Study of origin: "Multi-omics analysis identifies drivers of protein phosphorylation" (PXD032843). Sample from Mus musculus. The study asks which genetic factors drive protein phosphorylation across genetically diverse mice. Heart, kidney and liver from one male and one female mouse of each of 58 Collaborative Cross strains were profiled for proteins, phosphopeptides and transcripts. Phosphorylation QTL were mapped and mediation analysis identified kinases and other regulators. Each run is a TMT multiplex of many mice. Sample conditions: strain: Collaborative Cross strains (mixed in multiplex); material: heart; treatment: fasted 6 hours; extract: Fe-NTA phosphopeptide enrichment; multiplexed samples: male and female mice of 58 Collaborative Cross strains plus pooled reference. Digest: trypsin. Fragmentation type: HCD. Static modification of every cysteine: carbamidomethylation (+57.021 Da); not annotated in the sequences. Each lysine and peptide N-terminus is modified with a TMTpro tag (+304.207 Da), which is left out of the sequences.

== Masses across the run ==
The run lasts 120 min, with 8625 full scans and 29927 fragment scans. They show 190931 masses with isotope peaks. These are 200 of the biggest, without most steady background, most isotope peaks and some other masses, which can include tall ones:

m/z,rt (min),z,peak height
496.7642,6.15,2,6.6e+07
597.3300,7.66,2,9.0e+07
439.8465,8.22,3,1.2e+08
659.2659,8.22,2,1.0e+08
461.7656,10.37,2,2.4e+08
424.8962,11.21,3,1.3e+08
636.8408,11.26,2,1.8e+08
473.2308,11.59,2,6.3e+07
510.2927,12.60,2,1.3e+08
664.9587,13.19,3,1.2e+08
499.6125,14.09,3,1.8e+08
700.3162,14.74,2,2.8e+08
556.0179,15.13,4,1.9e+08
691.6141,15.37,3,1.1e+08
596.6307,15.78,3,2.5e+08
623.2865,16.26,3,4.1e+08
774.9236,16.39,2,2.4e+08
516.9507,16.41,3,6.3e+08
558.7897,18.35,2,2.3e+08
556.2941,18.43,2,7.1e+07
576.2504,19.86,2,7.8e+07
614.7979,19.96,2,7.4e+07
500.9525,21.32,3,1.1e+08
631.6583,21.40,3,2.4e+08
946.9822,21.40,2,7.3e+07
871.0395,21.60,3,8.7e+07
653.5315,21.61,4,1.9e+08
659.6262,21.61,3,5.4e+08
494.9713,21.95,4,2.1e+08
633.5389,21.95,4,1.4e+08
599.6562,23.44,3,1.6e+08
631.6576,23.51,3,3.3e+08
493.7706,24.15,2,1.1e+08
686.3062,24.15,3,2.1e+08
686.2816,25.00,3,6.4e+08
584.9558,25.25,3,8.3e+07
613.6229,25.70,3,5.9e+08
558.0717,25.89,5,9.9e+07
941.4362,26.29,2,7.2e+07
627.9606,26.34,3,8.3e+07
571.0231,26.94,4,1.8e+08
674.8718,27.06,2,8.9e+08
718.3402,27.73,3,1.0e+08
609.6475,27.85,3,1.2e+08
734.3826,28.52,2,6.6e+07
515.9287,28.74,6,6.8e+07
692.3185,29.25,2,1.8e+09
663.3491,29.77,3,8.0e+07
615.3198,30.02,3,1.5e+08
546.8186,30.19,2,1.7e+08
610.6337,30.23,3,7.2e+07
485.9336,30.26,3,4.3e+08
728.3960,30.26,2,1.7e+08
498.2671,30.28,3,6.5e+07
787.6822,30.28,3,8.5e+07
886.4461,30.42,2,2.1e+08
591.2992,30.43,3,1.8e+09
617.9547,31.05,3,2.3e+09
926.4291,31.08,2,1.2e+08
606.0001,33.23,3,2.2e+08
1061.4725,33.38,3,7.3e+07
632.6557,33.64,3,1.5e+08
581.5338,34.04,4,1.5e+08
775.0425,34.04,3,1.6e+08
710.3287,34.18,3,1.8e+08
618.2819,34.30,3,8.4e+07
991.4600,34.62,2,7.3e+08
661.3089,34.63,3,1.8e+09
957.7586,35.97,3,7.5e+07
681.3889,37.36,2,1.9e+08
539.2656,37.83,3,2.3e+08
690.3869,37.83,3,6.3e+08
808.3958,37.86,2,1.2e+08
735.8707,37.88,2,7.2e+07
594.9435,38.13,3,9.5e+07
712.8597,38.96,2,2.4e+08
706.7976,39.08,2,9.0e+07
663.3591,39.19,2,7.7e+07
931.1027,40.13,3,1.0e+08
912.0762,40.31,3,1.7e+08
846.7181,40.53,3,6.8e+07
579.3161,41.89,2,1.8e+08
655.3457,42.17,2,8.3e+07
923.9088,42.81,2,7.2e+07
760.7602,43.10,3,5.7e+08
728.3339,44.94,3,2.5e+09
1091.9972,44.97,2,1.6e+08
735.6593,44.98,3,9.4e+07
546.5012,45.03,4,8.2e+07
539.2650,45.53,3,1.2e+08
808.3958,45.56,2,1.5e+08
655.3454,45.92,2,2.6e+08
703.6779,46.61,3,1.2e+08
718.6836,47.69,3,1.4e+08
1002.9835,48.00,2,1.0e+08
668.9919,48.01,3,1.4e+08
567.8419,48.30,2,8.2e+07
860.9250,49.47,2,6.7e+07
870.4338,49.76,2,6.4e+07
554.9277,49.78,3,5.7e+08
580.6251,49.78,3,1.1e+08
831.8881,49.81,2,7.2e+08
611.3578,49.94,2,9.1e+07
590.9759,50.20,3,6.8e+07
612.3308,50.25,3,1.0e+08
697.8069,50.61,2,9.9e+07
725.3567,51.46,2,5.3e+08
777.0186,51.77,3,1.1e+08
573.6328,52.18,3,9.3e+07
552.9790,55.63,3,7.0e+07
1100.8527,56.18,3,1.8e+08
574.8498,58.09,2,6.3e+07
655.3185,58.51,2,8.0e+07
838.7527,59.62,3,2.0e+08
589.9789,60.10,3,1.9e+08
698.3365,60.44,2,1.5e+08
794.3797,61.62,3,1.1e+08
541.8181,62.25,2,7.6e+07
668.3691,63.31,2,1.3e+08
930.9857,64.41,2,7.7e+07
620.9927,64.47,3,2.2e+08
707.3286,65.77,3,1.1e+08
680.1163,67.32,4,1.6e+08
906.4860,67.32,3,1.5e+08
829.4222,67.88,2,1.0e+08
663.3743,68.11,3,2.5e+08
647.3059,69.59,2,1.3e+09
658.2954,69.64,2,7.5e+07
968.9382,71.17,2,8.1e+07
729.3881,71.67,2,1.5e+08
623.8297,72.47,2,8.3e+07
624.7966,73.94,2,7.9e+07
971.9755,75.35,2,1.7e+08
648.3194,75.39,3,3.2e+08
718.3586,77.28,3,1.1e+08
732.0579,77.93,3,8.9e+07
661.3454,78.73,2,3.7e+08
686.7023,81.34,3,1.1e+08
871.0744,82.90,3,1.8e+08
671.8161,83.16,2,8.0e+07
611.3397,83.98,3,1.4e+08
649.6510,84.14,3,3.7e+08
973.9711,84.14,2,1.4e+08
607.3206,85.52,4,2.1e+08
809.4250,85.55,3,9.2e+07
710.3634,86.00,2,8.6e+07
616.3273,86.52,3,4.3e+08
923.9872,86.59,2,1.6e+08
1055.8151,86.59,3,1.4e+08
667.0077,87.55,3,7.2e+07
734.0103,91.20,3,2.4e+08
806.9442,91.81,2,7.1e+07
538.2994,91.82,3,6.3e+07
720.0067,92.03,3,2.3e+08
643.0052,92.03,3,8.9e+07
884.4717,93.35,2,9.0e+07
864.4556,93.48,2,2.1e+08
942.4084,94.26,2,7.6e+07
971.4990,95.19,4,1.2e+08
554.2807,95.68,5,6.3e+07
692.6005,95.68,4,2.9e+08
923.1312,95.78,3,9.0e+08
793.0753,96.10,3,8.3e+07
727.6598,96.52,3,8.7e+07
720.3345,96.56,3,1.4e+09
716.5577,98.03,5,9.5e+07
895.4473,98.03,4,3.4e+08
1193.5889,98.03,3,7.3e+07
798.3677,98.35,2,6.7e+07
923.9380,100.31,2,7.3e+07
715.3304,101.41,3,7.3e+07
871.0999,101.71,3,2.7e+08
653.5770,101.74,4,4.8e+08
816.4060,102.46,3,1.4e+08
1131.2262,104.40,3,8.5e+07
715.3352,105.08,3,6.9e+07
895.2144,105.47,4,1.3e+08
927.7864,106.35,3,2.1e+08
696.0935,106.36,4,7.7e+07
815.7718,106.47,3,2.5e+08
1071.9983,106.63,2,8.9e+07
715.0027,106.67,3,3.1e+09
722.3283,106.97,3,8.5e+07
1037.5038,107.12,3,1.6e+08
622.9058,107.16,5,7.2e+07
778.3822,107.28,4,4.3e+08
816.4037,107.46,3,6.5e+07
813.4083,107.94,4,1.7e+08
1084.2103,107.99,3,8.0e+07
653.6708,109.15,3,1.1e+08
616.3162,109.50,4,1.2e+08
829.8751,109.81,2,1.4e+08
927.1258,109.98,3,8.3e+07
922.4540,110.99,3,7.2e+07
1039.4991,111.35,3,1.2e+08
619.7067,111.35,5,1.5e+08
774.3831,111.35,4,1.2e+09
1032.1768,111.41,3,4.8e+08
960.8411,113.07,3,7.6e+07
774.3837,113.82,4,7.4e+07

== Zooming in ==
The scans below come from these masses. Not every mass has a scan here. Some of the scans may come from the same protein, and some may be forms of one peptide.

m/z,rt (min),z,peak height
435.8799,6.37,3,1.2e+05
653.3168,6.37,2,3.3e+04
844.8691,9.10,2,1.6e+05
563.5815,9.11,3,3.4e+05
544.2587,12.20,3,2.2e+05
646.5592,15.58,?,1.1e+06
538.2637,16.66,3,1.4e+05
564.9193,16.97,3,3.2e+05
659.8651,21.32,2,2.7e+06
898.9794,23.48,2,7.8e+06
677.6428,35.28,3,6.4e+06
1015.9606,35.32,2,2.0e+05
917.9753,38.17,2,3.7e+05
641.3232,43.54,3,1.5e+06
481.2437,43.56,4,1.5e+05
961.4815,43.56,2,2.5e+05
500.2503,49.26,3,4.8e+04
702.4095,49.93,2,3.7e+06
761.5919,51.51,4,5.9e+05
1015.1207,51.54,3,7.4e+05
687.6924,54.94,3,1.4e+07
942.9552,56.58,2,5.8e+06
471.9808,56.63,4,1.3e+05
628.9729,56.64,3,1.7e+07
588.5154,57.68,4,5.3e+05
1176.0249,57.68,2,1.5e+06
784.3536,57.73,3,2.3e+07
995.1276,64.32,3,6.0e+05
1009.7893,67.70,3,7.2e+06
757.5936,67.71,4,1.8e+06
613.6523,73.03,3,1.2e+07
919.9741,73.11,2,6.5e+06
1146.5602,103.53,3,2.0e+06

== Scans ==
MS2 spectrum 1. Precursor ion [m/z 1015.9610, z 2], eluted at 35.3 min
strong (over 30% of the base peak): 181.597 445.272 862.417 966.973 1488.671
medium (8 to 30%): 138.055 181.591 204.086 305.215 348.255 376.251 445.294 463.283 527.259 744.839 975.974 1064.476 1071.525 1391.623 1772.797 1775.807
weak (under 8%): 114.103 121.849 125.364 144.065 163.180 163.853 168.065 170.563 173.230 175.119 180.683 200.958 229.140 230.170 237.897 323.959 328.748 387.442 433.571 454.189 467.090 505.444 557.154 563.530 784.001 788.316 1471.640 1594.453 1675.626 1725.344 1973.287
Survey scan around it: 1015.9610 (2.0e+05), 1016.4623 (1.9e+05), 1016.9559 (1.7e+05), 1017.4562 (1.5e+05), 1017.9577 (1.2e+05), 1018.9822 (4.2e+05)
Interpreted peaks: {"175.119": "y1", "305.215": "cleaved tag", "348.255": "a1", "376.251": "b1", "445.272": "b2-H3PO4", "744.839": "y13 2+", "862.417": "y7", "966.973": "p-H3PO4 2+", "1064.476": "y9", "1071.525": "b8-H3PO4", "1391.623": "y12", "1471.640": "y13-NH3", "1488.671": "y13"}
Candidate: AS[Phospho]PPTESDLQSQACR (confidence 90%)
From: RNA-binding protein 20 (Rbm20, Q3UQS8)

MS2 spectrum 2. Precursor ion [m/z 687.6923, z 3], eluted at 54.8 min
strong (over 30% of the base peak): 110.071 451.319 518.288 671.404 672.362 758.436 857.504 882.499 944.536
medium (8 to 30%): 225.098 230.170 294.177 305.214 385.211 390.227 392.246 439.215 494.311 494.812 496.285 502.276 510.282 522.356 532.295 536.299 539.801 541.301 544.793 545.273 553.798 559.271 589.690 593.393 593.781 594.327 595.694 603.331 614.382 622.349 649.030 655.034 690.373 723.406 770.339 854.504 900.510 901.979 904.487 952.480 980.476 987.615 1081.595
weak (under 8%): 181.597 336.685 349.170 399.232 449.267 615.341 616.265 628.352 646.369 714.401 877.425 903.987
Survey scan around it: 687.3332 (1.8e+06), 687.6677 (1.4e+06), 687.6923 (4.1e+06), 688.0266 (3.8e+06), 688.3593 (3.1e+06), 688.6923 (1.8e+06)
Interpreted peaks: {"110.071": "imm H", "225.098": "HS internal", "305.214": "cleaved tag", "392.246": "b1", "449.267": "b2", "451.319": "y1", "502.276": "PGPLH internal", "510.282": "b8-H3PO4 2+", "518.288": "b3-H3PO4", "532.295": "y7-H2O 2+", "541.301": "y7 2+", "553.798": "b9-H3PO4 2+", "559.271": "b8 2+", "593.781": "b9-H2O 2+", "603.331": "b10-H3PO4 2+", "614.382": "y2", "615.341": "b4-H3PO4", "616.265": "b3", "646.369": "y9 2+", "655.034": "p-H3PO4 3+", "671.404": "y3", "672.362": "b5-H3PO4", "714.401": "y11-H2O 2+", "723.406": "y11 2+", "758.436": "y4", "770.339": "b5", "857.504": "y5", "882.499": "b7-H3PO4", "944.536": "y6", "952.480": "a7", "980.476": "b7", "1081.595": "y7"}
Candidate: SGS[Phospho]PGPLHSVSGYK (confidence 99%)
From: RNA-binding protein 20 (Rbm20, Q3UQS8)

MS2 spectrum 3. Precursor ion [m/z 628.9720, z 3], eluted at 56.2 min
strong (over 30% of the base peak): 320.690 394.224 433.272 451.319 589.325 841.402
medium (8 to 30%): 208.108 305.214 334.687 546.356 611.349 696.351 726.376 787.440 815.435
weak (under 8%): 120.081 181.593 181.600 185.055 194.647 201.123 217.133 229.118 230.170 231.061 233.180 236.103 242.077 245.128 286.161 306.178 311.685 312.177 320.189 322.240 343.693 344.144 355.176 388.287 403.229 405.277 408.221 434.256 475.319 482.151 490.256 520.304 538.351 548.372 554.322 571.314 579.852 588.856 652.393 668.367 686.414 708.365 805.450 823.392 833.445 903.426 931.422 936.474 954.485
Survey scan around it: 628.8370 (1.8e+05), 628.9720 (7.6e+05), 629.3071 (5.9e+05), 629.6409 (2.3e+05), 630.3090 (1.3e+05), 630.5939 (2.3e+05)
Interpreted peaks: {"120.081": "imm F", "305.214": "cleaved tag", "306.178": "y2 2+", "344.144": "LDD internal", "355.176": "y3-NH3 2+", "405.277": "a1", "433.272": "b1", "451.319": "y1", "520.304": "b2", "589.325": "b3-H3PO4", "611.349": "y2", "708.365": "y3-H2O", "726.376": "y3", "823.392": "y4-H2O", "833.445": "b5-H3PO4", "841.402": "y4", "903.426": "a5", "931.422": "b5", "936.474": "y5-H2O", "954.485": "y5"}
Candidate: QSS[Phospho]PFLDDCK (confidence 99%)
From: RNA-binding protein 20 (Rbm20, Q3UQS8)

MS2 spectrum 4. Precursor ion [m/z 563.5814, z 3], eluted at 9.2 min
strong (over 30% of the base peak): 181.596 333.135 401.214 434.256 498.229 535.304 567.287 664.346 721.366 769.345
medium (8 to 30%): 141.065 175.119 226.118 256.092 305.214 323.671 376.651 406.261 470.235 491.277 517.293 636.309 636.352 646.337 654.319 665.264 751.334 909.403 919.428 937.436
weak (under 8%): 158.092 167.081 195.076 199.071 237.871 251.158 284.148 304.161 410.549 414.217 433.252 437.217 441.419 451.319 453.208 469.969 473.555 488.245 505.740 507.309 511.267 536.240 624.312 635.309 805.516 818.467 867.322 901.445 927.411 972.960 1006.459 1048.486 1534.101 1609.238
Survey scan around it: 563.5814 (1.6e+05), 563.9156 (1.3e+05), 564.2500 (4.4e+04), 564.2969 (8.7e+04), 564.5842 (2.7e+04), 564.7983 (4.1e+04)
Interpreted peaks: {"158.092": "y1-NH3", "175.119": "y1", "284.148": "y5-H3PO4 2+", "304.161": "y2", "305.214": "cleaved tag", "333.135": "y5 2+", "376.651": "y6 2+", "401.214": "y3", "406.261": "a1", "434.256": "b1", "470.235": "y4-H3PO4", "507.309": "a2", "517.293": "b2-H2O", "535.304": "b2", "567.287": "y5-H3PO4", "636.352": "a3", "646.337": "b3-H2O", "654.319": "y6-H3PO4", "664.346": "b3", "665.264": "y5", "721.366": "b4", "769.345": "y7-H3PO4", "867.322": "y7", "919.428": "b6-H2O", "927.411": "y9-H3PO4", "937.436": "b6", "1006.459": "b7-H2O"}
Candidate: ETEGTDSPS[Phospho]PER (confidence 99%)
From: RNA-binding protein 20 (Rbm20, Q3UQS8)

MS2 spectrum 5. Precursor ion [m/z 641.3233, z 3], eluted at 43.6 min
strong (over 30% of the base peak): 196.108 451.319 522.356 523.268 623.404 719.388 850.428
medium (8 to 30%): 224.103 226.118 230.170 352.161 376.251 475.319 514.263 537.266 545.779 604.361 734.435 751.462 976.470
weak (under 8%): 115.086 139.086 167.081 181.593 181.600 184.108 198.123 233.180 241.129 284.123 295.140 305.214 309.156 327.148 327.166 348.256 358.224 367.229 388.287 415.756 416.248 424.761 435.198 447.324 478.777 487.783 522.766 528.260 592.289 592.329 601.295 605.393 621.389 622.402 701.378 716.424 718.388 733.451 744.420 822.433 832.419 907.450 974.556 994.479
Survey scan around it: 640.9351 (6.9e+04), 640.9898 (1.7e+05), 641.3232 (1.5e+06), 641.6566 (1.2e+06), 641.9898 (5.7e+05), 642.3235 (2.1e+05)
Interpreted peaks: {"198.123": "PQ-CO internal", "226.118": "PQ internal", "305.214": "cleaved tag", "309.156": "PQT-H2O internal", "327.166": "PQT internal", "348.256": "a1", "367.229": "y4-H2O 2+", "376.251": "b1", "415.756": "y5-H2O 2+", "416.248": "y5-NH3 2+", "424.761": "y5 2+", "447.324": "a2", "451.319": "y1", "475.319": "b2", "487.783": "y7-H3PO4 2+", "522.356": "y2", "528.260": "y7-NH3 2+", "604.361": "b3", "605.393": "y3-H2O", "623.404": "y3", "701.378": "b4-H2O", "719.388": "b4", "733.451": "y4-H2O", "734.435": "y4-NH3", "751.462": "y4", "822.433": "a5", "832.419": "b5-H2O", "850.428": "b5", "907.450": "b6", "974.556": "y7-H3PO4", "976.470": "b7-H3PO4"}
Candidate: AVEDMGS[Phospho]PQTAK (confidence 99%)
From: Clustered mitochondria protein homolog (Cluh, Q5SW19)

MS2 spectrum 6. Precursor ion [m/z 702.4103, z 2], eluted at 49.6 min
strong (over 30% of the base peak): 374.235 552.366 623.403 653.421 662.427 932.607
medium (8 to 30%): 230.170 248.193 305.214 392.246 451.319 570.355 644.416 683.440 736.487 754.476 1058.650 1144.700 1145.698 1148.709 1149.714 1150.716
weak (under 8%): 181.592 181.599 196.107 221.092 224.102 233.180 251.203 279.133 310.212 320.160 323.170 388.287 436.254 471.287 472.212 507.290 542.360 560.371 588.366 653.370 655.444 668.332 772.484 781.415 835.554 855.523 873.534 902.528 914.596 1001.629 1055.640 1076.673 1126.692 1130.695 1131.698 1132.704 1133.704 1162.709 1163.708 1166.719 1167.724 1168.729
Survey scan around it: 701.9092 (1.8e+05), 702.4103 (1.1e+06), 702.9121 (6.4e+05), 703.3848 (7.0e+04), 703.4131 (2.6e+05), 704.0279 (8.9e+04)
Interpreted peaks: {"305.214": "cleaved tag", "310.212": "PVL internal", "451.319": "y1", "471.287": "b2-H3PO4", "472.212": "b1", "552.366": "y2", "570.355": "b3-H3PO4", "623.403": "y3", "653.421": "p-H3PO4 2+", "668.332": "b3", "683.440": "b4-H3PO4", "736.487": "y4", "754.476": "b5-H3PO4", "781.415": "b4", "835.554": "y5", "855.523": "b6-H3PO4", "914.596": "y6-H2O", "932.607": "y6"}
Candidate: S[Phospho]PVLATK (confidence 99%)
From: Solute carrier family 26 member 6 (Slc26a6, Q8CIW6)

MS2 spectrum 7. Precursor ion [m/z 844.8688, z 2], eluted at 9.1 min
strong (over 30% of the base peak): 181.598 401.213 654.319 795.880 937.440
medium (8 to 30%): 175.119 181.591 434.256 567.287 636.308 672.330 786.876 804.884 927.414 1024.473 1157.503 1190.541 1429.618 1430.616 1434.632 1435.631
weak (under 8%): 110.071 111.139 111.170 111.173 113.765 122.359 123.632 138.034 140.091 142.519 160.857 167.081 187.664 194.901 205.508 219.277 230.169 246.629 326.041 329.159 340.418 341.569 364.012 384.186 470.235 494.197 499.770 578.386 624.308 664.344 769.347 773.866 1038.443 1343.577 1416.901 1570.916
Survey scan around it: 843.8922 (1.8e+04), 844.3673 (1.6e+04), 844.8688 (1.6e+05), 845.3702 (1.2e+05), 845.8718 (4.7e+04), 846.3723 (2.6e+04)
The same neutral mass as scan 4, at another charge and at about the same time. Recurring here: that scan's b1, b3, b6, y1 and y3.
Interpreted peaks: {"175.119": "y1", "384.186": "y3-NH3", "401.213": "y3", "434.256": "b1", "470.235": "y4-H3PO4", "567.287": "y5-H3PO4", "654.319": "y6-H3PO4", "664.344": "b3", "769.347": "y7-H3PO4", "795.880": "p-H3PO4 2+", "927.414": "y9-H3PO4", "937.440": "b6", "1024.473": "b7", "1157.503": "y11-H3PO4", "1190.541": "b9-H3PO4"}
Candidate: ETEGTDSPS[Phospho]PER (confidence 99%)
From: RNA-binding protein 20 (Rbm20, Q3UQS8)

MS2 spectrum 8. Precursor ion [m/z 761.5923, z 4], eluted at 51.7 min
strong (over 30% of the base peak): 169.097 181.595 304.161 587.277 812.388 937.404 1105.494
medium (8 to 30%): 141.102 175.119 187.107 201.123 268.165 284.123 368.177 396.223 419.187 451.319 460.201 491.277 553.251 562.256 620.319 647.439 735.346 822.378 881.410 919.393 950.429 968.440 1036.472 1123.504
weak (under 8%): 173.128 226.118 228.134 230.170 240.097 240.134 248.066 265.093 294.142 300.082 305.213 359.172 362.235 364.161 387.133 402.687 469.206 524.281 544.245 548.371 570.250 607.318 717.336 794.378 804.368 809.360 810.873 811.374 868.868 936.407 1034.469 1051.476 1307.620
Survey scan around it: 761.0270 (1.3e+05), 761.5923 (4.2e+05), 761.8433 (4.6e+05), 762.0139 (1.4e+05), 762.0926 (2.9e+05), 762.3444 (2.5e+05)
Interpreted peaks: {"141.102": "AP-CO internal", "169.097": "AP internal", "173.128": "SL-CO internal", "175.119": "y1", "187.107": "VS internal", "201.123": "SL internal", "226.118": "PQ internal", "228.134": "VQ internal", "240.134": "APA internal", "268.165": "PAV internal", "284.123": "PAD internal", "294.142": "y5 2+", "304.161": "y2", "305.213": "cleaved tag", "362.235": "b1", "396.223": "PAVQ internal", "419.187": "y3", "491.277": "b2", "524.281": "PAVQQ internal", "570.250": "y5-NH3", "587.277": "y5", "620.319": "b3", "717.336": "b4-H2O", "735.346": "b4", "794.378": "y7-H2O", "804.368": "b5-H2O", "812.388": "y7", "822.378": "b5", "868.868": "y15 2+", "881.410": "y8-H3PO4", "919.393": "b6-H2O", "937.404": "b6", "968.440": "y9-H3PO4", "1036.472": "b7", "1105.494": "b8-H2O", "1123.504": "b8", "1307.620": "b10"}
Candidate: GEEDSDVSLAPAVQQM[Oxidation]SS[Phospho]PQPADER (confidence 95%)
From: RNA-binding protein 20 (Rbm20, Q3UQS8)

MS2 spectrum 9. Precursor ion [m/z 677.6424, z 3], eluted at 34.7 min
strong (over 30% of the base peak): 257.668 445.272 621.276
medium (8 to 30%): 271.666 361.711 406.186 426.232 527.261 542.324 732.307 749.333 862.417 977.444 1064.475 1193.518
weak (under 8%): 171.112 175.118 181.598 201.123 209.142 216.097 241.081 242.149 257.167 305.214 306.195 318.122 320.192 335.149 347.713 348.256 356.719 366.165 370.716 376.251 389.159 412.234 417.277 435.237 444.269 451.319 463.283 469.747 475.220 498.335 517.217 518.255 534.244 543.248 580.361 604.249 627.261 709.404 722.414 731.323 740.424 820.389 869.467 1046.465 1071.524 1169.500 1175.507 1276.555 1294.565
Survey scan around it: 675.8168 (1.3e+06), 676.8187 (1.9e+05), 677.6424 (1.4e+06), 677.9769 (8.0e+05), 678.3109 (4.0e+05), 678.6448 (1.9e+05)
The same neutral mass as scan 1, in a different charge state. Shared peaks include scan 1's b1, y1, y7 and y9.
Interpreted peaks: {"175.118": "y1", "216.097": "QS internal", "242.149": "LQ internal", "305.214": "cleaved tag", "318.122": "y2-NH3", "335.149": "y2", "348.256": "a1", "366.165": "y6-H2O 2+", "376.251": "b1", "389.159": "y3-NH3", "406.186": "y3", "445.272": "b2-H3PO4", "517.217": "y4-NH3", "534.244": "y4", "542.324": "b3-H3PO4", "543.248": "b2", "604.249": "y5-NH3", "621.276": "y5", "627.261": "PPTESD internal", "731.323": "y6-H2O", "732.307": "y6-NH3", "740.424": "b5-H3PO4", "749.333": "y6", "820.389": "b5-H2O", "862.417": "y7", "869.467": "b6-H3PO4", "977.444": "y8", "1046.465": "y9-H2O", "1064.475": "y9", "1071.524": "b8-H3PO4", "1169.500": "b8", "1175.507": "y10-H2O", "1193.518": "y10", "1276.555": "y11-H2O", "1294.565": "y11"}
Candidate: AS[Phospho]PPTESDLQSQACR (confidence 99%)
From: RNA-binding protein 20 (Rbm20, Q3UQS8)

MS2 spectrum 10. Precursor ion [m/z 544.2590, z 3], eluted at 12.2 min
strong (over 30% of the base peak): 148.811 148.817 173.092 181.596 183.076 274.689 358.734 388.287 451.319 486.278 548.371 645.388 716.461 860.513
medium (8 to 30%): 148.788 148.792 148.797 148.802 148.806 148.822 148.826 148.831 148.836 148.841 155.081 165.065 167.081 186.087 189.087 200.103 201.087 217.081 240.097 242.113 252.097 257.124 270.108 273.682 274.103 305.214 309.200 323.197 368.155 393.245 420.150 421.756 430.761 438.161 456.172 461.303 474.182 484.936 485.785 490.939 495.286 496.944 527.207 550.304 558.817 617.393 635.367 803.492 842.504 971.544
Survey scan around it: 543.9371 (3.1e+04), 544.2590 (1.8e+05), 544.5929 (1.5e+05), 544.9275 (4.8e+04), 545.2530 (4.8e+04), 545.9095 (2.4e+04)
Interpreted peaks: no ion series assigned
Candidate: unidentified

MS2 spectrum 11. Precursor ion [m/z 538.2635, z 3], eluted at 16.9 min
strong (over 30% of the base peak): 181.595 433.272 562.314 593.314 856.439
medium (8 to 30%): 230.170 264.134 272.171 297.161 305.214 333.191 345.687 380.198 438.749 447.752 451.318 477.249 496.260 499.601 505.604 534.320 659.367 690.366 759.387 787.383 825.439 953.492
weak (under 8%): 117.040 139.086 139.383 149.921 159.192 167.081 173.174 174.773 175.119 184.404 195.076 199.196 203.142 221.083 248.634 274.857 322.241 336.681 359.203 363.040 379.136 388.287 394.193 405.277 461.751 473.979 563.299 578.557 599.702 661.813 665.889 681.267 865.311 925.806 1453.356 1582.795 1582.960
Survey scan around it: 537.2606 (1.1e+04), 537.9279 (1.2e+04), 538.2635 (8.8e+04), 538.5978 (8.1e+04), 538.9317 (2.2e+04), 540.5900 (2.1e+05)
Interpreted peaks: {"175.119": "y1", "248.634": "y4 2+", "272.171": "y2", "297.161": "y5 2+", "305.214": "cleaved tag", "336.681": "y6-H2O 2+", "345.687": "y6 2+", "359.203": "y3", "380.198": "y7-H3PO4 2+", "405.277": "a1", "433.272": "b1", "477.249": "y9-H3PO4 2+", "496.260": "y4", "505.604": "p-H3PO4 3+", "534.320": "a2", "562.314": "b2", "593.314": "y5", "659.367": "b3", "690.366": "y6", "759.387": "y7-H3PO4", "825.439": "b5-H3PO4", "856.439": "y8-H3PO4", "953.492": "y9-H3PO4"}
Candidate: QEPPS[Phospho]PPHSPR (confidence 99%)
From: Heat shock factor protein 1 (Hsf1, P38532)

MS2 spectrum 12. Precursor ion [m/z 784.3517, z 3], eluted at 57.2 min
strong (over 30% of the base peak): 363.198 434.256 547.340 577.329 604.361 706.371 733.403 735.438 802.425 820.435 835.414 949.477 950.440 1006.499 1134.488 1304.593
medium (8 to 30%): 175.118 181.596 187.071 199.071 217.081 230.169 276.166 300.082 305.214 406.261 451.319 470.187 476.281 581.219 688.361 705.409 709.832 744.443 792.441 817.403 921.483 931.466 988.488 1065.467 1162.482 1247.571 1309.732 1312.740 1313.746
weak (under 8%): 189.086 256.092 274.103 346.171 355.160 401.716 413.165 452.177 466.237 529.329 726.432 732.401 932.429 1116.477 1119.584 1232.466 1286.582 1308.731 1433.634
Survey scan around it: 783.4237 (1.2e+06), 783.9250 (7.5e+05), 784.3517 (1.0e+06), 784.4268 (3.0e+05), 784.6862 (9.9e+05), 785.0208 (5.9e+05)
Interpreted peaks: {"175.118": "y1", "187.071": "GE internal", "189.086": "ST internal", "199.071": "ES-H2O internal", "217.081": "ES internal", "256.092": "GES-H2O internal", "274.103": "GES internal", "276.166": "y2", "305.214": "cleaved tag", "346.171": "y3-NH3", "363.198": "y3", "406.261": "a1", "434.256": "b1", "476.281": "y4", "529.329": "b2-H2O", "547.340": "b2", "577.329": "y5", "604.361": "b3", "688.361": "y6-H2O", "705.409": "a4", "706.371": "y6", "733.403": "b4", "792.441": "a5", "802.425": "b5-H2O", "817.403": "y7-H2O", "820.435": "b5", "835.414": "y7", "921.483": "a6", "931.466": "b6-H2O", "932.429": "y8-H2O", "949.477": "b6", "950.440": "y8", "988.488": "b7-H2O", "1006.499": "b7", "1065.467": "y9", "1119.584": "b8", "1134.488": "y10-H3PO4", "1232.466": "y10", "1247.571": "y11-H3PO4", "1286.582": "b9", "1304.593": "y12-H3PO4", "1433.634": "y13-H3PO4"}
Candidate: ELGESEGLS[Phospho]DDEETISTR (confidence 99%)
From: Isoform Mu7 of Ankyrin-1 (Ank1, Q02357-7)

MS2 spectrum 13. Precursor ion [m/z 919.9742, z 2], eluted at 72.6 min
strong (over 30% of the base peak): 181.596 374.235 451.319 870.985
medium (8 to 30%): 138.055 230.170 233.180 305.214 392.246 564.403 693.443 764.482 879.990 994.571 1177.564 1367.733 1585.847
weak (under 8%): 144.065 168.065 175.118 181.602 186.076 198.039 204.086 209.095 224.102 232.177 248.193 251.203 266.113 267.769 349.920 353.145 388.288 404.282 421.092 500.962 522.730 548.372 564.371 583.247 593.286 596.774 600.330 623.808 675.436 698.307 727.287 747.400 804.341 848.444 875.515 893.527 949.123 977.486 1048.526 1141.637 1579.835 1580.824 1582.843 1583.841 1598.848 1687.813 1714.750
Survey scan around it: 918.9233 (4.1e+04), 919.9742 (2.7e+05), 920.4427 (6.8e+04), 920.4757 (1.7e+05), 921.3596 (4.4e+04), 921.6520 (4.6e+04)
Interpreted peaks: {"305.214": "cleaved tag", "451.319": "y1", "564.403": "y2", "600.330": "b3-H3PO4", "675.436": "y3-H2O", "693.443": "y3", "698.307": "b3", "747.400": "b4-H3PO4", "764.482": "y4", "848.444": "b5-H3PO4", "870.985": "p-H3PO4 2+", "875.515": "y5-H2O", "893.527": "y5", "977.486": "b6-H3PO4", "994.571": "y6", "1048.526": "b7-H3PO4", "1141.637": "y7", "1177.564": "b8-H3PO4", "1367.733": "y9"}
Candidate: S[Phospho]PEFTEAELK (confidence 99%)
From: RNA-binding protein 20 (Rbm20, Q3UQS8)

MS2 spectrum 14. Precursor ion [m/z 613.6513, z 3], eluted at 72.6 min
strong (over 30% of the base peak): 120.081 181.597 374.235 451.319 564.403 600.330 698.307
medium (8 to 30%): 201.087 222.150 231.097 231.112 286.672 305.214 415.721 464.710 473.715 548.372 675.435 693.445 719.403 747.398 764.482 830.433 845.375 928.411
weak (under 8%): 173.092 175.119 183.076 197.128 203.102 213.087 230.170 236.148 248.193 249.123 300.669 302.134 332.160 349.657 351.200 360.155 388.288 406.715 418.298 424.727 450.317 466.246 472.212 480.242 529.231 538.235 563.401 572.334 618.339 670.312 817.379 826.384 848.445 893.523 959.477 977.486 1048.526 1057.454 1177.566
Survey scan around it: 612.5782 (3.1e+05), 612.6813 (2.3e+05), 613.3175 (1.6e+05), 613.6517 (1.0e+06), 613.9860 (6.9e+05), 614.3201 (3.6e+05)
Same neutral mass as scan 13, in a different charge state and at about the same time. Recurring here: scan 13's b3, y1, y2, y3, y4 and y5.
Interpreted peaks: {"120.081": "imm F", "173.092": "EA-CO internal", "183.076": "EA-H2O internal", "201.087": "EA internal", "203.102": "TE-CO internal", "213.087": "TE-H2O internal", "231.097": "TE internal", "231.112": "FT-H2O internal", "249.123": "FT internal", "302.134": "TEA internal", "305.214": "cleaved tag", "374.235": "y4-NH3 2+", "451.319": "y1", "472.212": "b1", "564.403": "y2", "600.330": "b3-H3PO4", "670.312": "a3", "675.435": "y3-H2O", "693.445": "y3", "698.307": "b3", "747.398": "b4-H3PO4", "764.482": "y4", "817.379": "a4", "845.375": "b4", "848.445": "b5-H3PO4", "893.523": "y5", "928.411": "b5-H2O", "977.486": "b6-H3PO4", "1048.526": "b7-H3PO4", "1057.454": "b6-H2O", "1177.566": "b8-H3PO4"}
Candidate: S[Phospho]PEFTEAELK (confidence 99%)
From: RNA-binding protein 20 (Rbm20, Q3UQS8)

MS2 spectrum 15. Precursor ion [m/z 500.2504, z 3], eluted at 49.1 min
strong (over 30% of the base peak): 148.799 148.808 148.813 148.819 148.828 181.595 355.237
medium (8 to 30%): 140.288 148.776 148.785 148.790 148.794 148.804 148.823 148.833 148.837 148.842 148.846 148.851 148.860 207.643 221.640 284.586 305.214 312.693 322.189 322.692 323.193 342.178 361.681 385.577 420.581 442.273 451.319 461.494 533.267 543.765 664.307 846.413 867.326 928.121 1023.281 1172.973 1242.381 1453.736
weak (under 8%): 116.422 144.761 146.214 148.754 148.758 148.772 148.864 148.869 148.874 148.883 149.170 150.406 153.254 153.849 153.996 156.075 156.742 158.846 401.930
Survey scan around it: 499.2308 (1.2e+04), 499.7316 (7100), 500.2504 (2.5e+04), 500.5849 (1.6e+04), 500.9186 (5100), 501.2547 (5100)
Interpreted peaks: {"221.640": "b1 2+", "305.214": "cleaved tag", "312.693": "b3-H3PO4 2+", "342.178": "y3-NH3", "361.681": "b3 2+", "442.273": "b1", "533.267": "y5", "664.307": "y6", "846.413": "y8-H3PO4"}
Candidate: HLS[Phospho]LMSSPSR (confidence 70%)
From: E3 ubiquitin-protein ligase SH3RF2 (Sh3rf2, Q8BZT2), if the peptide is right

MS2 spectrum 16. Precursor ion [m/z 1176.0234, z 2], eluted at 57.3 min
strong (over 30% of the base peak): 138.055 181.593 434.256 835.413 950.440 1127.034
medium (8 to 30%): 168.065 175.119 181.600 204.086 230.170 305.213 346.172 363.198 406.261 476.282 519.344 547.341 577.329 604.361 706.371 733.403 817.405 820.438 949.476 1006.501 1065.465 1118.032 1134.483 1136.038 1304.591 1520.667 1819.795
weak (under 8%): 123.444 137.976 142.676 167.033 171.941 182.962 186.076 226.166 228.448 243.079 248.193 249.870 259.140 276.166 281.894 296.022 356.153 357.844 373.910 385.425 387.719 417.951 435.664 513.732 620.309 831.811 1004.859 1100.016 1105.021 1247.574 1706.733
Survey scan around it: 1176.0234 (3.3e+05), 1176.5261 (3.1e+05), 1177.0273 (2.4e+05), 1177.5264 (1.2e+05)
The same neutral mass as scan 12, at another charge and at about the same time. Recurring here: scan 12's y2, y3, y4, y5, y6, y7, y8 and y9.
Interpreted peaks: {"175.119": "y1", "259.140": "y2-NH3", "276.166": "y2", "305.213": "cleaved tag", "346.172": "y3-NH3", "363.198": "y3", "406.261": "a1", "434.256": "b1", "476.282": "y4", "519.344": "a2", "547.341": "b2", "577.329": "y5", "604.361": "b3", "706.371": "y6", "733.403": "b4", "817.405": "y7-H2O", "820.438": "b5", "835.413": "y7", "949.476": "b6", "950.440": "y8", "1006.501": "b7", "1065.465": "y9", "1127.034": "p-H3PO4 2+", "1134.483": "y10-H3PO4", "1247.574": "y11-H3PO4", "1304.591": "y12-H3PO4", "1520.667": "y14-H3PO4", "1706.733": "y16-H3PO4"}
Candidate: ELGESEGLS[Phospho]DDEETISTR (confidence 99%)
From: Isoform Mu7 of Ankyrin-1 (Ank1, Q02357-7)

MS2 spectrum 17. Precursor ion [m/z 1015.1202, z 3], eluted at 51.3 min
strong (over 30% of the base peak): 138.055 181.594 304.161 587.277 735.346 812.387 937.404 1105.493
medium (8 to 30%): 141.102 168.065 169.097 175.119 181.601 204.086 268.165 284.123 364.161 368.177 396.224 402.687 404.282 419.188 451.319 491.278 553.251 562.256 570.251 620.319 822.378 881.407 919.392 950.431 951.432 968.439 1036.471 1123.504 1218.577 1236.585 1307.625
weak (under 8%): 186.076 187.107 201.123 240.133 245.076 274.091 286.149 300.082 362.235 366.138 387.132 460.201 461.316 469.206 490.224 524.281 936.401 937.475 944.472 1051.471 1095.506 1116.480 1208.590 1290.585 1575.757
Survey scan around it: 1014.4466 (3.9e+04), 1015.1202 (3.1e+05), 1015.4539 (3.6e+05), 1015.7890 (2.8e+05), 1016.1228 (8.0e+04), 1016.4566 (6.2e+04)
Same neutral mass as scan 8, at another charge and at about the same time. Shared peaks include scan 8's b7, b8, b10, y1, y2, y3, y5 and y7.
Interpreted peaks: {"141.102": "AP-CO internal", "169.097": "AP internal", "175.119": "y1", "187.107": "VS internal", "201.123": "SL internal", "240.133": "APA internal", "245.076": "ED internal", "268.165": "PAV internal", "284.123": "PAD internal", "286.149": "y2-H2O", "304.161": "y2", "362.235": "b1", "396.224": "PAVQ internal", "419.188": "y3", "490.224": "y4", "491.278": "b2", "524.281": "PAVQQ internal", "570.251": "y5-NH3", "587.277": "y5", "620.319": "b3", "735.346": "b4", "812.387": "y7", "822.378": "b5", "881.407": "y8-H3PO4", "919.392": "b6-H2O", "937.404": "b6", "968.439": "y9-H3PO4", "1036.471": "b7", "1095.506": "a8", "1105.493": "b8-H2O", "1123.504": "b8", "1208.590": "a9", "1218.577": "b9-H2O", "1236.585": "b9", "1307.625": "b10"}
Candidate: GEEDSDVSLAPAVQQM[Oxidation]SS[Phospho]PQPADER (confidence 95%)
From: RNA-binding protein 20 (Rbm20, Q3UQS8)

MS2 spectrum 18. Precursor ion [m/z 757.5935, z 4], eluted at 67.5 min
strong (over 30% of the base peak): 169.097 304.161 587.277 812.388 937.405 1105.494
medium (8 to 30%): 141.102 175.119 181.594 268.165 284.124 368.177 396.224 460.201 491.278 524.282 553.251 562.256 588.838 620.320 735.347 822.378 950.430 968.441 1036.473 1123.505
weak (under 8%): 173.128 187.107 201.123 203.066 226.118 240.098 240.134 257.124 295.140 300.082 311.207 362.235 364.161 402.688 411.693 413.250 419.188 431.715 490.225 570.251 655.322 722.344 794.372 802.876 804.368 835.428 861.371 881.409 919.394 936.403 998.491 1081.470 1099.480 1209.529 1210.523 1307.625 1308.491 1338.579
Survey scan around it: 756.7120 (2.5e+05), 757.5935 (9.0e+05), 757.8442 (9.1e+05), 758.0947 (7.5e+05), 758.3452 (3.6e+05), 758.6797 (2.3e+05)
Relative to scan 17, the neutral mass is about 15.99 Da lighter. Shared peaks include that scan's b8, b10, y1, y2, y3, y4, y5 and y7.
Interpreted peaks: {"141.102": "AP-CO internal", "169.097": "AP internal", "173.128": "SL-CO internal", "175.119": "y1", "187.107": "VS internal", "201.123": "SL internal", "203.066": "DS internal", "226.118": "PQ internal", "240.134": "APA internal", "257.124": "QQ internal", "268.165": "PAV internal", "284.124": "PAD internal", "304.161": "y2", "362.235": "b1", "396.224": "PAVQ internal", "419.188": "y3", "490.225": "y4", "491.278": "b2", "524.282": "PAVQQ internal", "570.251": "y5-NH3", "587.277": "y5", "620.320": "b3", "655.322": "PAVQQM internal", "735.347": "b4", "794.372": "y7-H2O", "804.368": "b5-H2O", "812.388": "y7", "822.378": "b5", "881.409": "y8-H3PO4", "919.394": "b6-H2O", "937.405": "b6", "968.441": "y9-H3PO4", "1036.473": "b7", "1099.480": "y10-H3PO4", "1105.494": "b8-H2O", "1123.505": "b8", "1307.625": "b10", "1308.491": "y11-NH3"}
Candidate: GEEDSDVSLAPAVQQMSS[Phospho]PQPADER (confidence 95%)
From: RNA-binding protein 20 (Rbm20, Q3UQS8)

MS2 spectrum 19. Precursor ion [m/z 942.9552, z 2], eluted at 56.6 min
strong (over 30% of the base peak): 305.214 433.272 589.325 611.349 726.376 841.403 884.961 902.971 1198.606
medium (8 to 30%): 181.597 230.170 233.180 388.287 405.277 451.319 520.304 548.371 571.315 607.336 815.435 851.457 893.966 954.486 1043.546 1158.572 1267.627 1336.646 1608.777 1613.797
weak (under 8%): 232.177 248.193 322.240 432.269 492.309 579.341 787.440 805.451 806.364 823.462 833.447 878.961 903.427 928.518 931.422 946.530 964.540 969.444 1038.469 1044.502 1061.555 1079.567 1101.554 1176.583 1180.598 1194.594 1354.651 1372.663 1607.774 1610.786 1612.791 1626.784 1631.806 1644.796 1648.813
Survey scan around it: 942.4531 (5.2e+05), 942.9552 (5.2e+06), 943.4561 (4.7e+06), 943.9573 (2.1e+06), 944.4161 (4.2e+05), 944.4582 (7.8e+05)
Same neutral mass as scan 3, in a different charge state and at about the same time. Recurring here: that scan's b1, b2, b5, y1, y2, y3, y4 and y5.
Interpreted peaks: {"305.214": "cleaved tag", "405.277": "a1", "433.272": "b1", "451.319": "y1", "492.309": "a2", "520.304": "b2", "589.325": "b3-H3PO4", "611.349": "y2", "726.376": "y3", "833.447": "b5-H3PO4", "841.403": "y4", "893.966": "p-H3PO4 2+", "903.427": "a5", "931.422": "b5", "946.530": "b6-H3PO4", "954.486": "y5", "1044.502": "b6", "1061.555": "b7-H3PO4", "1101.554": "y6", "1176.583": "b8-H3PO4", "1180.598": "y7-H2O", "1198.606": "y7", "1267.627": "y8-H3PO4", "1354.651": "y9-H3PO4"}
Candidate: QSS[Phospho]PFLDDCK (confidence 99%)
From: RNA-binding protein 20 (Rbm20, Q3UQS8)

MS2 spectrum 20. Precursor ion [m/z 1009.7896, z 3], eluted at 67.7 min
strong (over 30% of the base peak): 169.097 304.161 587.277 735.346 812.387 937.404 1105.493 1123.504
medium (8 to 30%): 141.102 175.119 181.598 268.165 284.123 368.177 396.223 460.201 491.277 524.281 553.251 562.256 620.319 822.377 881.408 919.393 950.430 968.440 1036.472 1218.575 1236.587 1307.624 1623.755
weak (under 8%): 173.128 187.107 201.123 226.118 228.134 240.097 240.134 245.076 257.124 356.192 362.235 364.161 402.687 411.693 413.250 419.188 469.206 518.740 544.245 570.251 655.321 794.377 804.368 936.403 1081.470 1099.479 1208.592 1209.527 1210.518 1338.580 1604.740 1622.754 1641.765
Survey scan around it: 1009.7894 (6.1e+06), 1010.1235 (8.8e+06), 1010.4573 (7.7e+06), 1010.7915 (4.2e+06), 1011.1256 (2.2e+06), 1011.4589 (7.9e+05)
Same neutral mass as scan 18, in a different charge state and at about the same time. Shared peaks include that scan's b7, b8, b10, y1, y2, y3, y5 and y7.
Interpreted peaks: {"141.102": "AP-CO internal", "169.097": "AP internal", "173.128": "SL-CO internal", "175.119": "y1", "187.107": "VS internal", "201.123": "SL internal", "226.118": "PQ internal", "228.134": "VQ internal", "240.134": "APA internal", "245.076": "ED internal", "257.124": "QQ internal", "268.165": "PAV internal", "284.123": "PAD internal", "304.161": "y2", "356.192": "VQQ internal", "362.235": "b1", "396.223": "PAVQ internal", "419.188": "y3", "491.277": "b2", "524.281": "PAVQQ internal", "570.251": "y5-NH3", "587.277": "y5", "620.319": "b3", "655.321": "PAVQQM internal", "735.346": "b4", "794.377": "y7-H2O", "804.368": "b5-H2O", "812.387": "y7", "822.377": "b5", "881.408": "y8-H3PO4", "919.393": "b6-H2O", "937.404": "b6", "968.440": "y9-H3PO4", "1036.472": "b7", "1099.479": "y10-H3PO4", "1105.493": "b8-H2O", "1123.504": "b8", "1208.592": "a9", "1218.575": "b9-H2O", "1236.587": "b9", "1307.624": "b10", "1622.754": "y15-H3PO4", "1623.755": "y15-H3PO4 isotope"}
Candidate: GEEDSDVSLAPAVQQMSS[Phospho]PQPADER (confidence 98%)
From: RNA-binding protein 20 (Rbm20, Q3UQS8)

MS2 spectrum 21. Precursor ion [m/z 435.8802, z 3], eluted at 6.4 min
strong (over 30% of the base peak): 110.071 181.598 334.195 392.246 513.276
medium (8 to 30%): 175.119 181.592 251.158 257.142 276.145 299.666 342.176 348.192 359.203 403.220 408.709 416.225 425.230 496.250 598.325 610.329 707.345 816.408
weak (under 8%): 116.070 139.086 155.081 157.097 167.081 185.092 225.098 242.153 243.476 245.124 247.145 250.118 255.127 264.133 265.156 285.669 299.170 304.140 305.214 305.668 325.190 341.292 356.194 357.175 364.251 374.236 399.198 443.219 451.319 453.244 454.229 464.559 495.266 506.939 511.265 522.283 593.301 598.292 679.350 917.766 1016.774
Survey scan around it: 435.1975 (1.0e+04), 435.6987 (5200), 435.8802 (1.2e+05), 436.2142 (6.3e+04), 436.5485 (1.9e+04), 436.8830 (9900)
Interpreted peaks: {"110.071": "imm H", "155.081": "PG internal", "157.097": "PS-CO internal", "167.081": "PS-H2O internal", "175.119": "y1", "185.092": "PS internal", "245.124": "y2-NH3", "257.142": "y5 2+", "265.156": "b2 2+", "299.666": "b3-H3PO4 2+", "305.214": "cleaved tag", "305.668": "y6 2+", "342.176": "y3-NH3", "348.192": "b4-H3PO4 2+", "359.203": "y3", "364.251": "a1", "392.246": "b1", "399.198": "y4-NH3", "403.220": "p-H3PO4 3+", "408.709": "y8-H3PO4 2+", "416.225": "y4", "425.230": "b6-H3PO4 2+", "495.266": "y5-H2O", "496.250": "y5-NH3", "513.276": "y5", "593.301": "y6-NH3", "598.325": "b3-H3PO4", "610.329": "y6", "679.350": "y7-H3PO4", "816.408": "y8-H3PO4"}
Candidate: SHS[Phospho]PPGPSR (confidence 99%)
From: RNA-binding protein 20 (Rbm20, Q3UQS8)

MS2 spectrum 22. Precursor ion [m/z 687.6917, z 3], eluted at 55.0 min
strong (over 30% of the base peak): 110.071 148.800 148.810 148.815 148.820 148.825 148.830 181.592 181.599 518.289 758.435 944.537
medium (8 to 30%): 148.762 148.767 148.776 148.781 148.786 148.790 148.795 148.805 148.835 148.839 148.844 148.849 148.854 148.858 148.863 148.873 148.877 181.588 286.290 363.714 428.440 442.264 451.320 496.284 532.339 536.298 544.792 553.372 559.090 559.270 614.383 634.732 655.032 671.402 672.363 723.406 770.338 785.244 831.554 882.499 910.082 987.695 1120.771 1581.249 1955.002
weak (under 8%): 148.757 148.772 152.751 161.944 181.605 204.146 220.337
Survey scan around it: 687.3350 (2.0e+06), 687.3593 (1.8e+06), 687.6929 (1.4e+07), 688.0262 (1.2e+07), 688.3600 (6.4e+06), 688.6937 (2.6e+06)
The same precursor as scan 2 and at about the same time. Shared peaks include that scan's b5, b8 2+, y1, y2, y3, y4, y6 and y11 2+.
Interpreted peaks: {"110.071": "imm H", "451.320": "y1", "518.289": "b3-H3PO4", "559.270": "b8 2+", "614.383": "y2", "655.032": "p-H3PO4 3+", "671.402": "y3", "672.363": "b5-H3PO4", "723.406": "y11 2+", "758.435": "y4", "770.338": "b5", "882.499": "b7-H3PO4", "944.537": "y6"}
Candidate: SGS[Phospho]PGPLHSVSGYK (confidence 95%)
From: RNA-binding protein 20 (Rbm20, Q3UQS8)

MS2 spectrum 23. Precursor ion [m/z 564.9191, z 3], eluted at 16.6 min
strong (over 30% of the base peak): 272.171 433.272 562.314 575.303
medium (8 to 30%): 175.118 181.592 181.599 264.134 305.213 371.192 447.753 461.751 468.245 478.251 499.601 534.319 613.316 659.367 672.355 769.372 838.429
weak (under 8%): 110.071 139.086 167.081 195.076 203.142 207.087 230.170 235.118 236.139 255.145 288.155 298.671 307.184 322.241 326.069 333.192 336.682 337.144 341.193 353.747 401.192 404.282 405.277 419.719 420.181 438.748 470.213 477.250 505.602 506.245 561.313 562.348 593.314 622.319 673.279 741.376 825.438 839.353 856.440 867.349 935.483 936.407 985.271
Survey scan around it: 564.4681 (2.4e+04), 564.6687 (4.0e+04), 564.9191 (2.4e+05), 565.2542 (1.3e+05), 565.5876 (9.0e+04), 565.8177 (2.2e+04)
Relative to scan 11, the neutral mass is about 79.97 Da heavier. Recurring here: scan 11's b1, b2, b3, y1 and y2. Moved by the same mass, divided by the ion's charge: that scan's y5 to 673.279, y5 2+ to 337.144.
Interpreted peaks: {"110.071": "imm H", "175.118": "y1", "235.118": "PH internal", "255.145": "y2-NH3", "272.171": "y2", "288.155": "y5-H3PO4 2+", "305.213": "cleaved tag", "336.682": "y6-H3PO4 2+", "337.144": "y5 2+", "341.193": "y3-H3PO4", "405.277": "a1", "420.181": "y7-H3PO4 2+", "433.272": "b1", "478.251": "y4-H3PO4", "534.319": "a2", "562.314": "b2", "575.303": "y5-H3PO4", "659.367": "b3", "672.355": "y6-H3PO4", "673.279": "y5", "825.438": "b5-H3PO4", "839.353": "y7-H3PO4", "936.407": "y8-H3PO4"}
Candidate: QEPPS[Phospho]PPHS[Phospho]PR (confidence 99%)
From: Heat shock factor protein 1 (Hsf1, P38532)

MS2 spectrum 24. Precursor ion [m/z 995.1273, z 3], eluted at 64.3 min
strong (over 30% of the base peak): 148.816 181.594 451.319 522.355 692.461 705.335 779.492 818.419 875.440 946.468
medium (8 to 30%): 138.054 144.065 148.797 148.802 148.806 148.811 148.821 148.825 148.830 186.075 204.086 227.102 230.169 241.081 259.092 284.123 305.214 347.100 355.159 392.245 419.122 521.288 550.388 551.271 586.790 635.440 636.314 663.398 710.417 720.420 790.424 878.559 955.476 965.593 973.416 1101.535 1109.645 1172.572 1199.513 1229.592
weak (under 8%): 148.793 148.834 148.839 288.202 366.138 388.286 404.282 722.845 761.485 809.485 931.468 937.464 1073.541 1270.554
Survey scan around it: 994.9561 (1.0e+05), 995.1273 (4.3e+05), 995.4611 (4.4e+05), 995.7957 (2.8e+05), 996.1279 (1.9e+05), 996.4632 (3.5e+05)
Interpreted peaks: {"227.102": "PE internal", "241.081": "EE-H2O internal", "259.092": "EE internal", "284.123": "GPE internal", "305.214": "cleaved tag", "347.100": "GCE internal", "355.159": "GPEA internal", "392.245": "b1", "419.122": "CEE internal", "451.319": "y1", "521.288": "b2", "522.355": "y2", "635.440": "y3", "636.314": "b3", "692.461": "y4", "705.335": "b4-H3PO4", "761.485": "y5-H2O", "779.492": "y5", "818.419": "b5-H3PO4", "875.440": "b6-H3PO4", "878.559": "y6", "965.593": "y7", "973.416": "b6", "1101.535": "b8-H3PO4", "1109.645": "y9", "1172.572": "b9-H3PO4", "1199.513": "b8", "1229.592": "b10-H3PO4", "1270.554": "b9"}
Candidate: SEDS[Phospho]IGPEAGCEEEGSSVSGLAK (confidence 99%)
From: Clustered mitochondria protein homolog (Cluh, Q5SW19)

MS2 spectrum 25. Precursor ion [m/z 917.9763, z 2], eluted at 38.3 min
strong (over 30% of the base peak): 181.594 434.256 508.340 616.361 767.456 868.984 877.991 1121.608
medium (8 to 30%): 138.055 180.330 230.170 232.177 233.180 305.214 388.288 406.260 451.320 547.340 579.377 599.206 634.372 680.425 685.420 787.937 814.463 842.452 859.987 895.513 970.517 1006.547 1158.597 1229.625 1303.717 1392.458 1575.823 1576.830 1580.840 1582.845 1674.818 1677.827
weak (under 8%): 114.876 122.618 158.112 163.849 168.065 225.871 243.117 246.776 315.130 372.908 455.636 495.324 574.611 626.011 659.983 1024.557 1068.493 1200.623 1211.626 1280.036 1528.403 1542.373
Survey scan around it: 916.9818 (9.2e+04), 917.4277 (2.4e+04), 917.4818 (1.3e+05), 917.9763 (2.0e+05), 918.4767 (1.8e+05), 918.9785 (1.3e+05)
Interpreted peaks: {"305.214": "cleaved tag", "406.260": "a1", "434.256": "b1", "451.320": "y1", "508.340": "y2", "547.340": "b2", "579.377": "y3", "616.361": "b3-H3PO4", "680.425": "y4", "767.456": "y5", "842.452": "b5-H3PO4", "868.984": "p-H3PO4 2+", "895.513": "y6", "970.517": "b6-H3PO4", "1006.547": "y7-H2O", "1024.557": "y7", "1068.493": "b6", "1121.608": "y8", "1158.597": "b8-H3PO4", "1229.625": "b9-H3PO4", "1303.717": "y10-H3PO4"}
Candidate: ELS[Phospho]PEQSTAGK (confidence 99%)
From: Guanine nucleotide-binding protein-like 3 (Gnl3, Q8CI11)

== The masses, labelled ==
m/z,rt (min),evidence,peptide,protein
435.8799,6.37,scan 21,SHS[Phospho]PPGPSR,Rbm20
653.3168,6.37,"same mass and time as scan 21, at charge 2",SHS[Phospho]PPGPSR,Rbm20
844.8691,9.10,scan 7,ETEGTDSPS[Phospho]PER,Rbm20
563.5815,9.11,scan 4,ETEGTDSPS[Phospho]PER,Rbm20
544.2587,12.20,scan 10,unknown,-
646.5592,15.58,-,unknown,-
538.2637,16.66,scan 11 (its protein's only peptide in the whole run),QEPPS[Phospho]PPHSPR,Hsf1 (rests on one peptide)
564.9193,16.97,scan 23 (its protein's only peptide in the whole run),QEPPS[Phospho]PPHS[Phospho]PR,Hsf1 (rests on one peptide)
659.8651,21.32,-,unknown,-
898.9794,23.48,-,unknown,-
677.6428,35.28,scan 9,AS[Phospho]PPTESDLQSQACR,Rbm20
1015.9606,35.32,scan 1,AS[Phospho]PPTESDLQSQACR,Rbm20
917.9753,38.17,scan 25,ELS[Phospho]PEQSTAGK,Gnl3
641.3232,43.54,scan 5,AVEDMGS[Phospho]PQTAK,Cluh
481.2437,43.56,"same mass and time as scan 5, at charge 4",AVEDMGS[Phospho]PQTAK,Cluh
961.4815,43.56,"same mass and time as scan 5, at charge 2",AVEDMGS[Phospho]PQTAK,Cluh
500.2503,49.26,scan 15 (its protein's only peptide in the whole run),HLS[Phospho]LMSSPSR (uncertain),"Sh3rf2, if the peptide is right (rests on one peptide)"
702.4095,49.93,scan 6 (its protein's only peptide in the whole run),S[Phospho]PVLATK,Slc26a6 (rests on one peptide)
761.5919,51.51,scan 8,GEEDSDVSLAPAVQQM[Oxidation]SS[Phospho]PQPADER,Rbm20
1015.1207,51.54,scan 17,GEEDSDVSLAPAVQQM[Oxidation]SS[Phospho]PQPADER,Rbm20
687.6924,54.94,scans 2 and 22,SGS[Phospho]PGPLHSVSGYK,Rbm20
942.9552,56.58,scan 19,QSS[Phospho]PFLDDCK,Rbm20
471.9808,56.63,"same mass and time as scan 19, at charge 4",QSS[Phospho]PFLDDCK,Rbm20
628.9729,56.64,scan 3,QSS[Phospho]PFLDDCK,Rbm20
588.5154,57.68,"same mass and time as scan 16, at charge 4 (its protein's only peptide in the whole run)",ELGESEGLS[Phospho]DDEETISTR,Ank1 (rests on one peptide)
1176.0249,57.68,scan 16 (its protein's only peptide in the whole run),ELGESEGLS[Phospho]DDEETISTR,Ank1 (rests on one peptide)
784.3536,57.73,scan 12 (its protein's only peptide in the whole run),ELGESEGLS[Phospho]DDEETISTR,Ank1 (rests on one peptide)
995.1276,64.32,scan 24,SEDS[Phospho]IGPEAGCEEEGSSVSGLAK,Cluh
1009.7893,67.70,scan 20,GEEDSDVSLAPAVQQMSS[Phospho]PQPADER,Rbm20
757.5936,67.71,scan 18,GEEDSDVSLAPAVQQMSS[Phospho]PQPADER,Rbm20
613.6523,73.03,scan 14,S[Phospho]PEFTEAELK,Rbm20
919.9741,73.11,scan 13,S[Phospho]PEFTEAELK,Rbm20
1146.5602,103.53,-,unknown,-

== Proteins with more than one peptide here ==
- Scans 1, 2, 3, 4, 7, 8, 9, 13, 14, 17, 18, 19, 20, 21 and 22: 7 peptides of RNA-binding protein 20 (Rbm20, Q3UQS8). These scans cover residues 649-657, 726-739, 1009-1033, 1036-1045, 1064-1078, 1093-1102 and 1176-1187 of its 1199 residues.
- Scans 5 and 24: 2 peptides of Clustered mitochondria protein homolog (Cluh, Q5SW19). These scans cover residues 655-677 and 1294-1305 of its 1315 residues.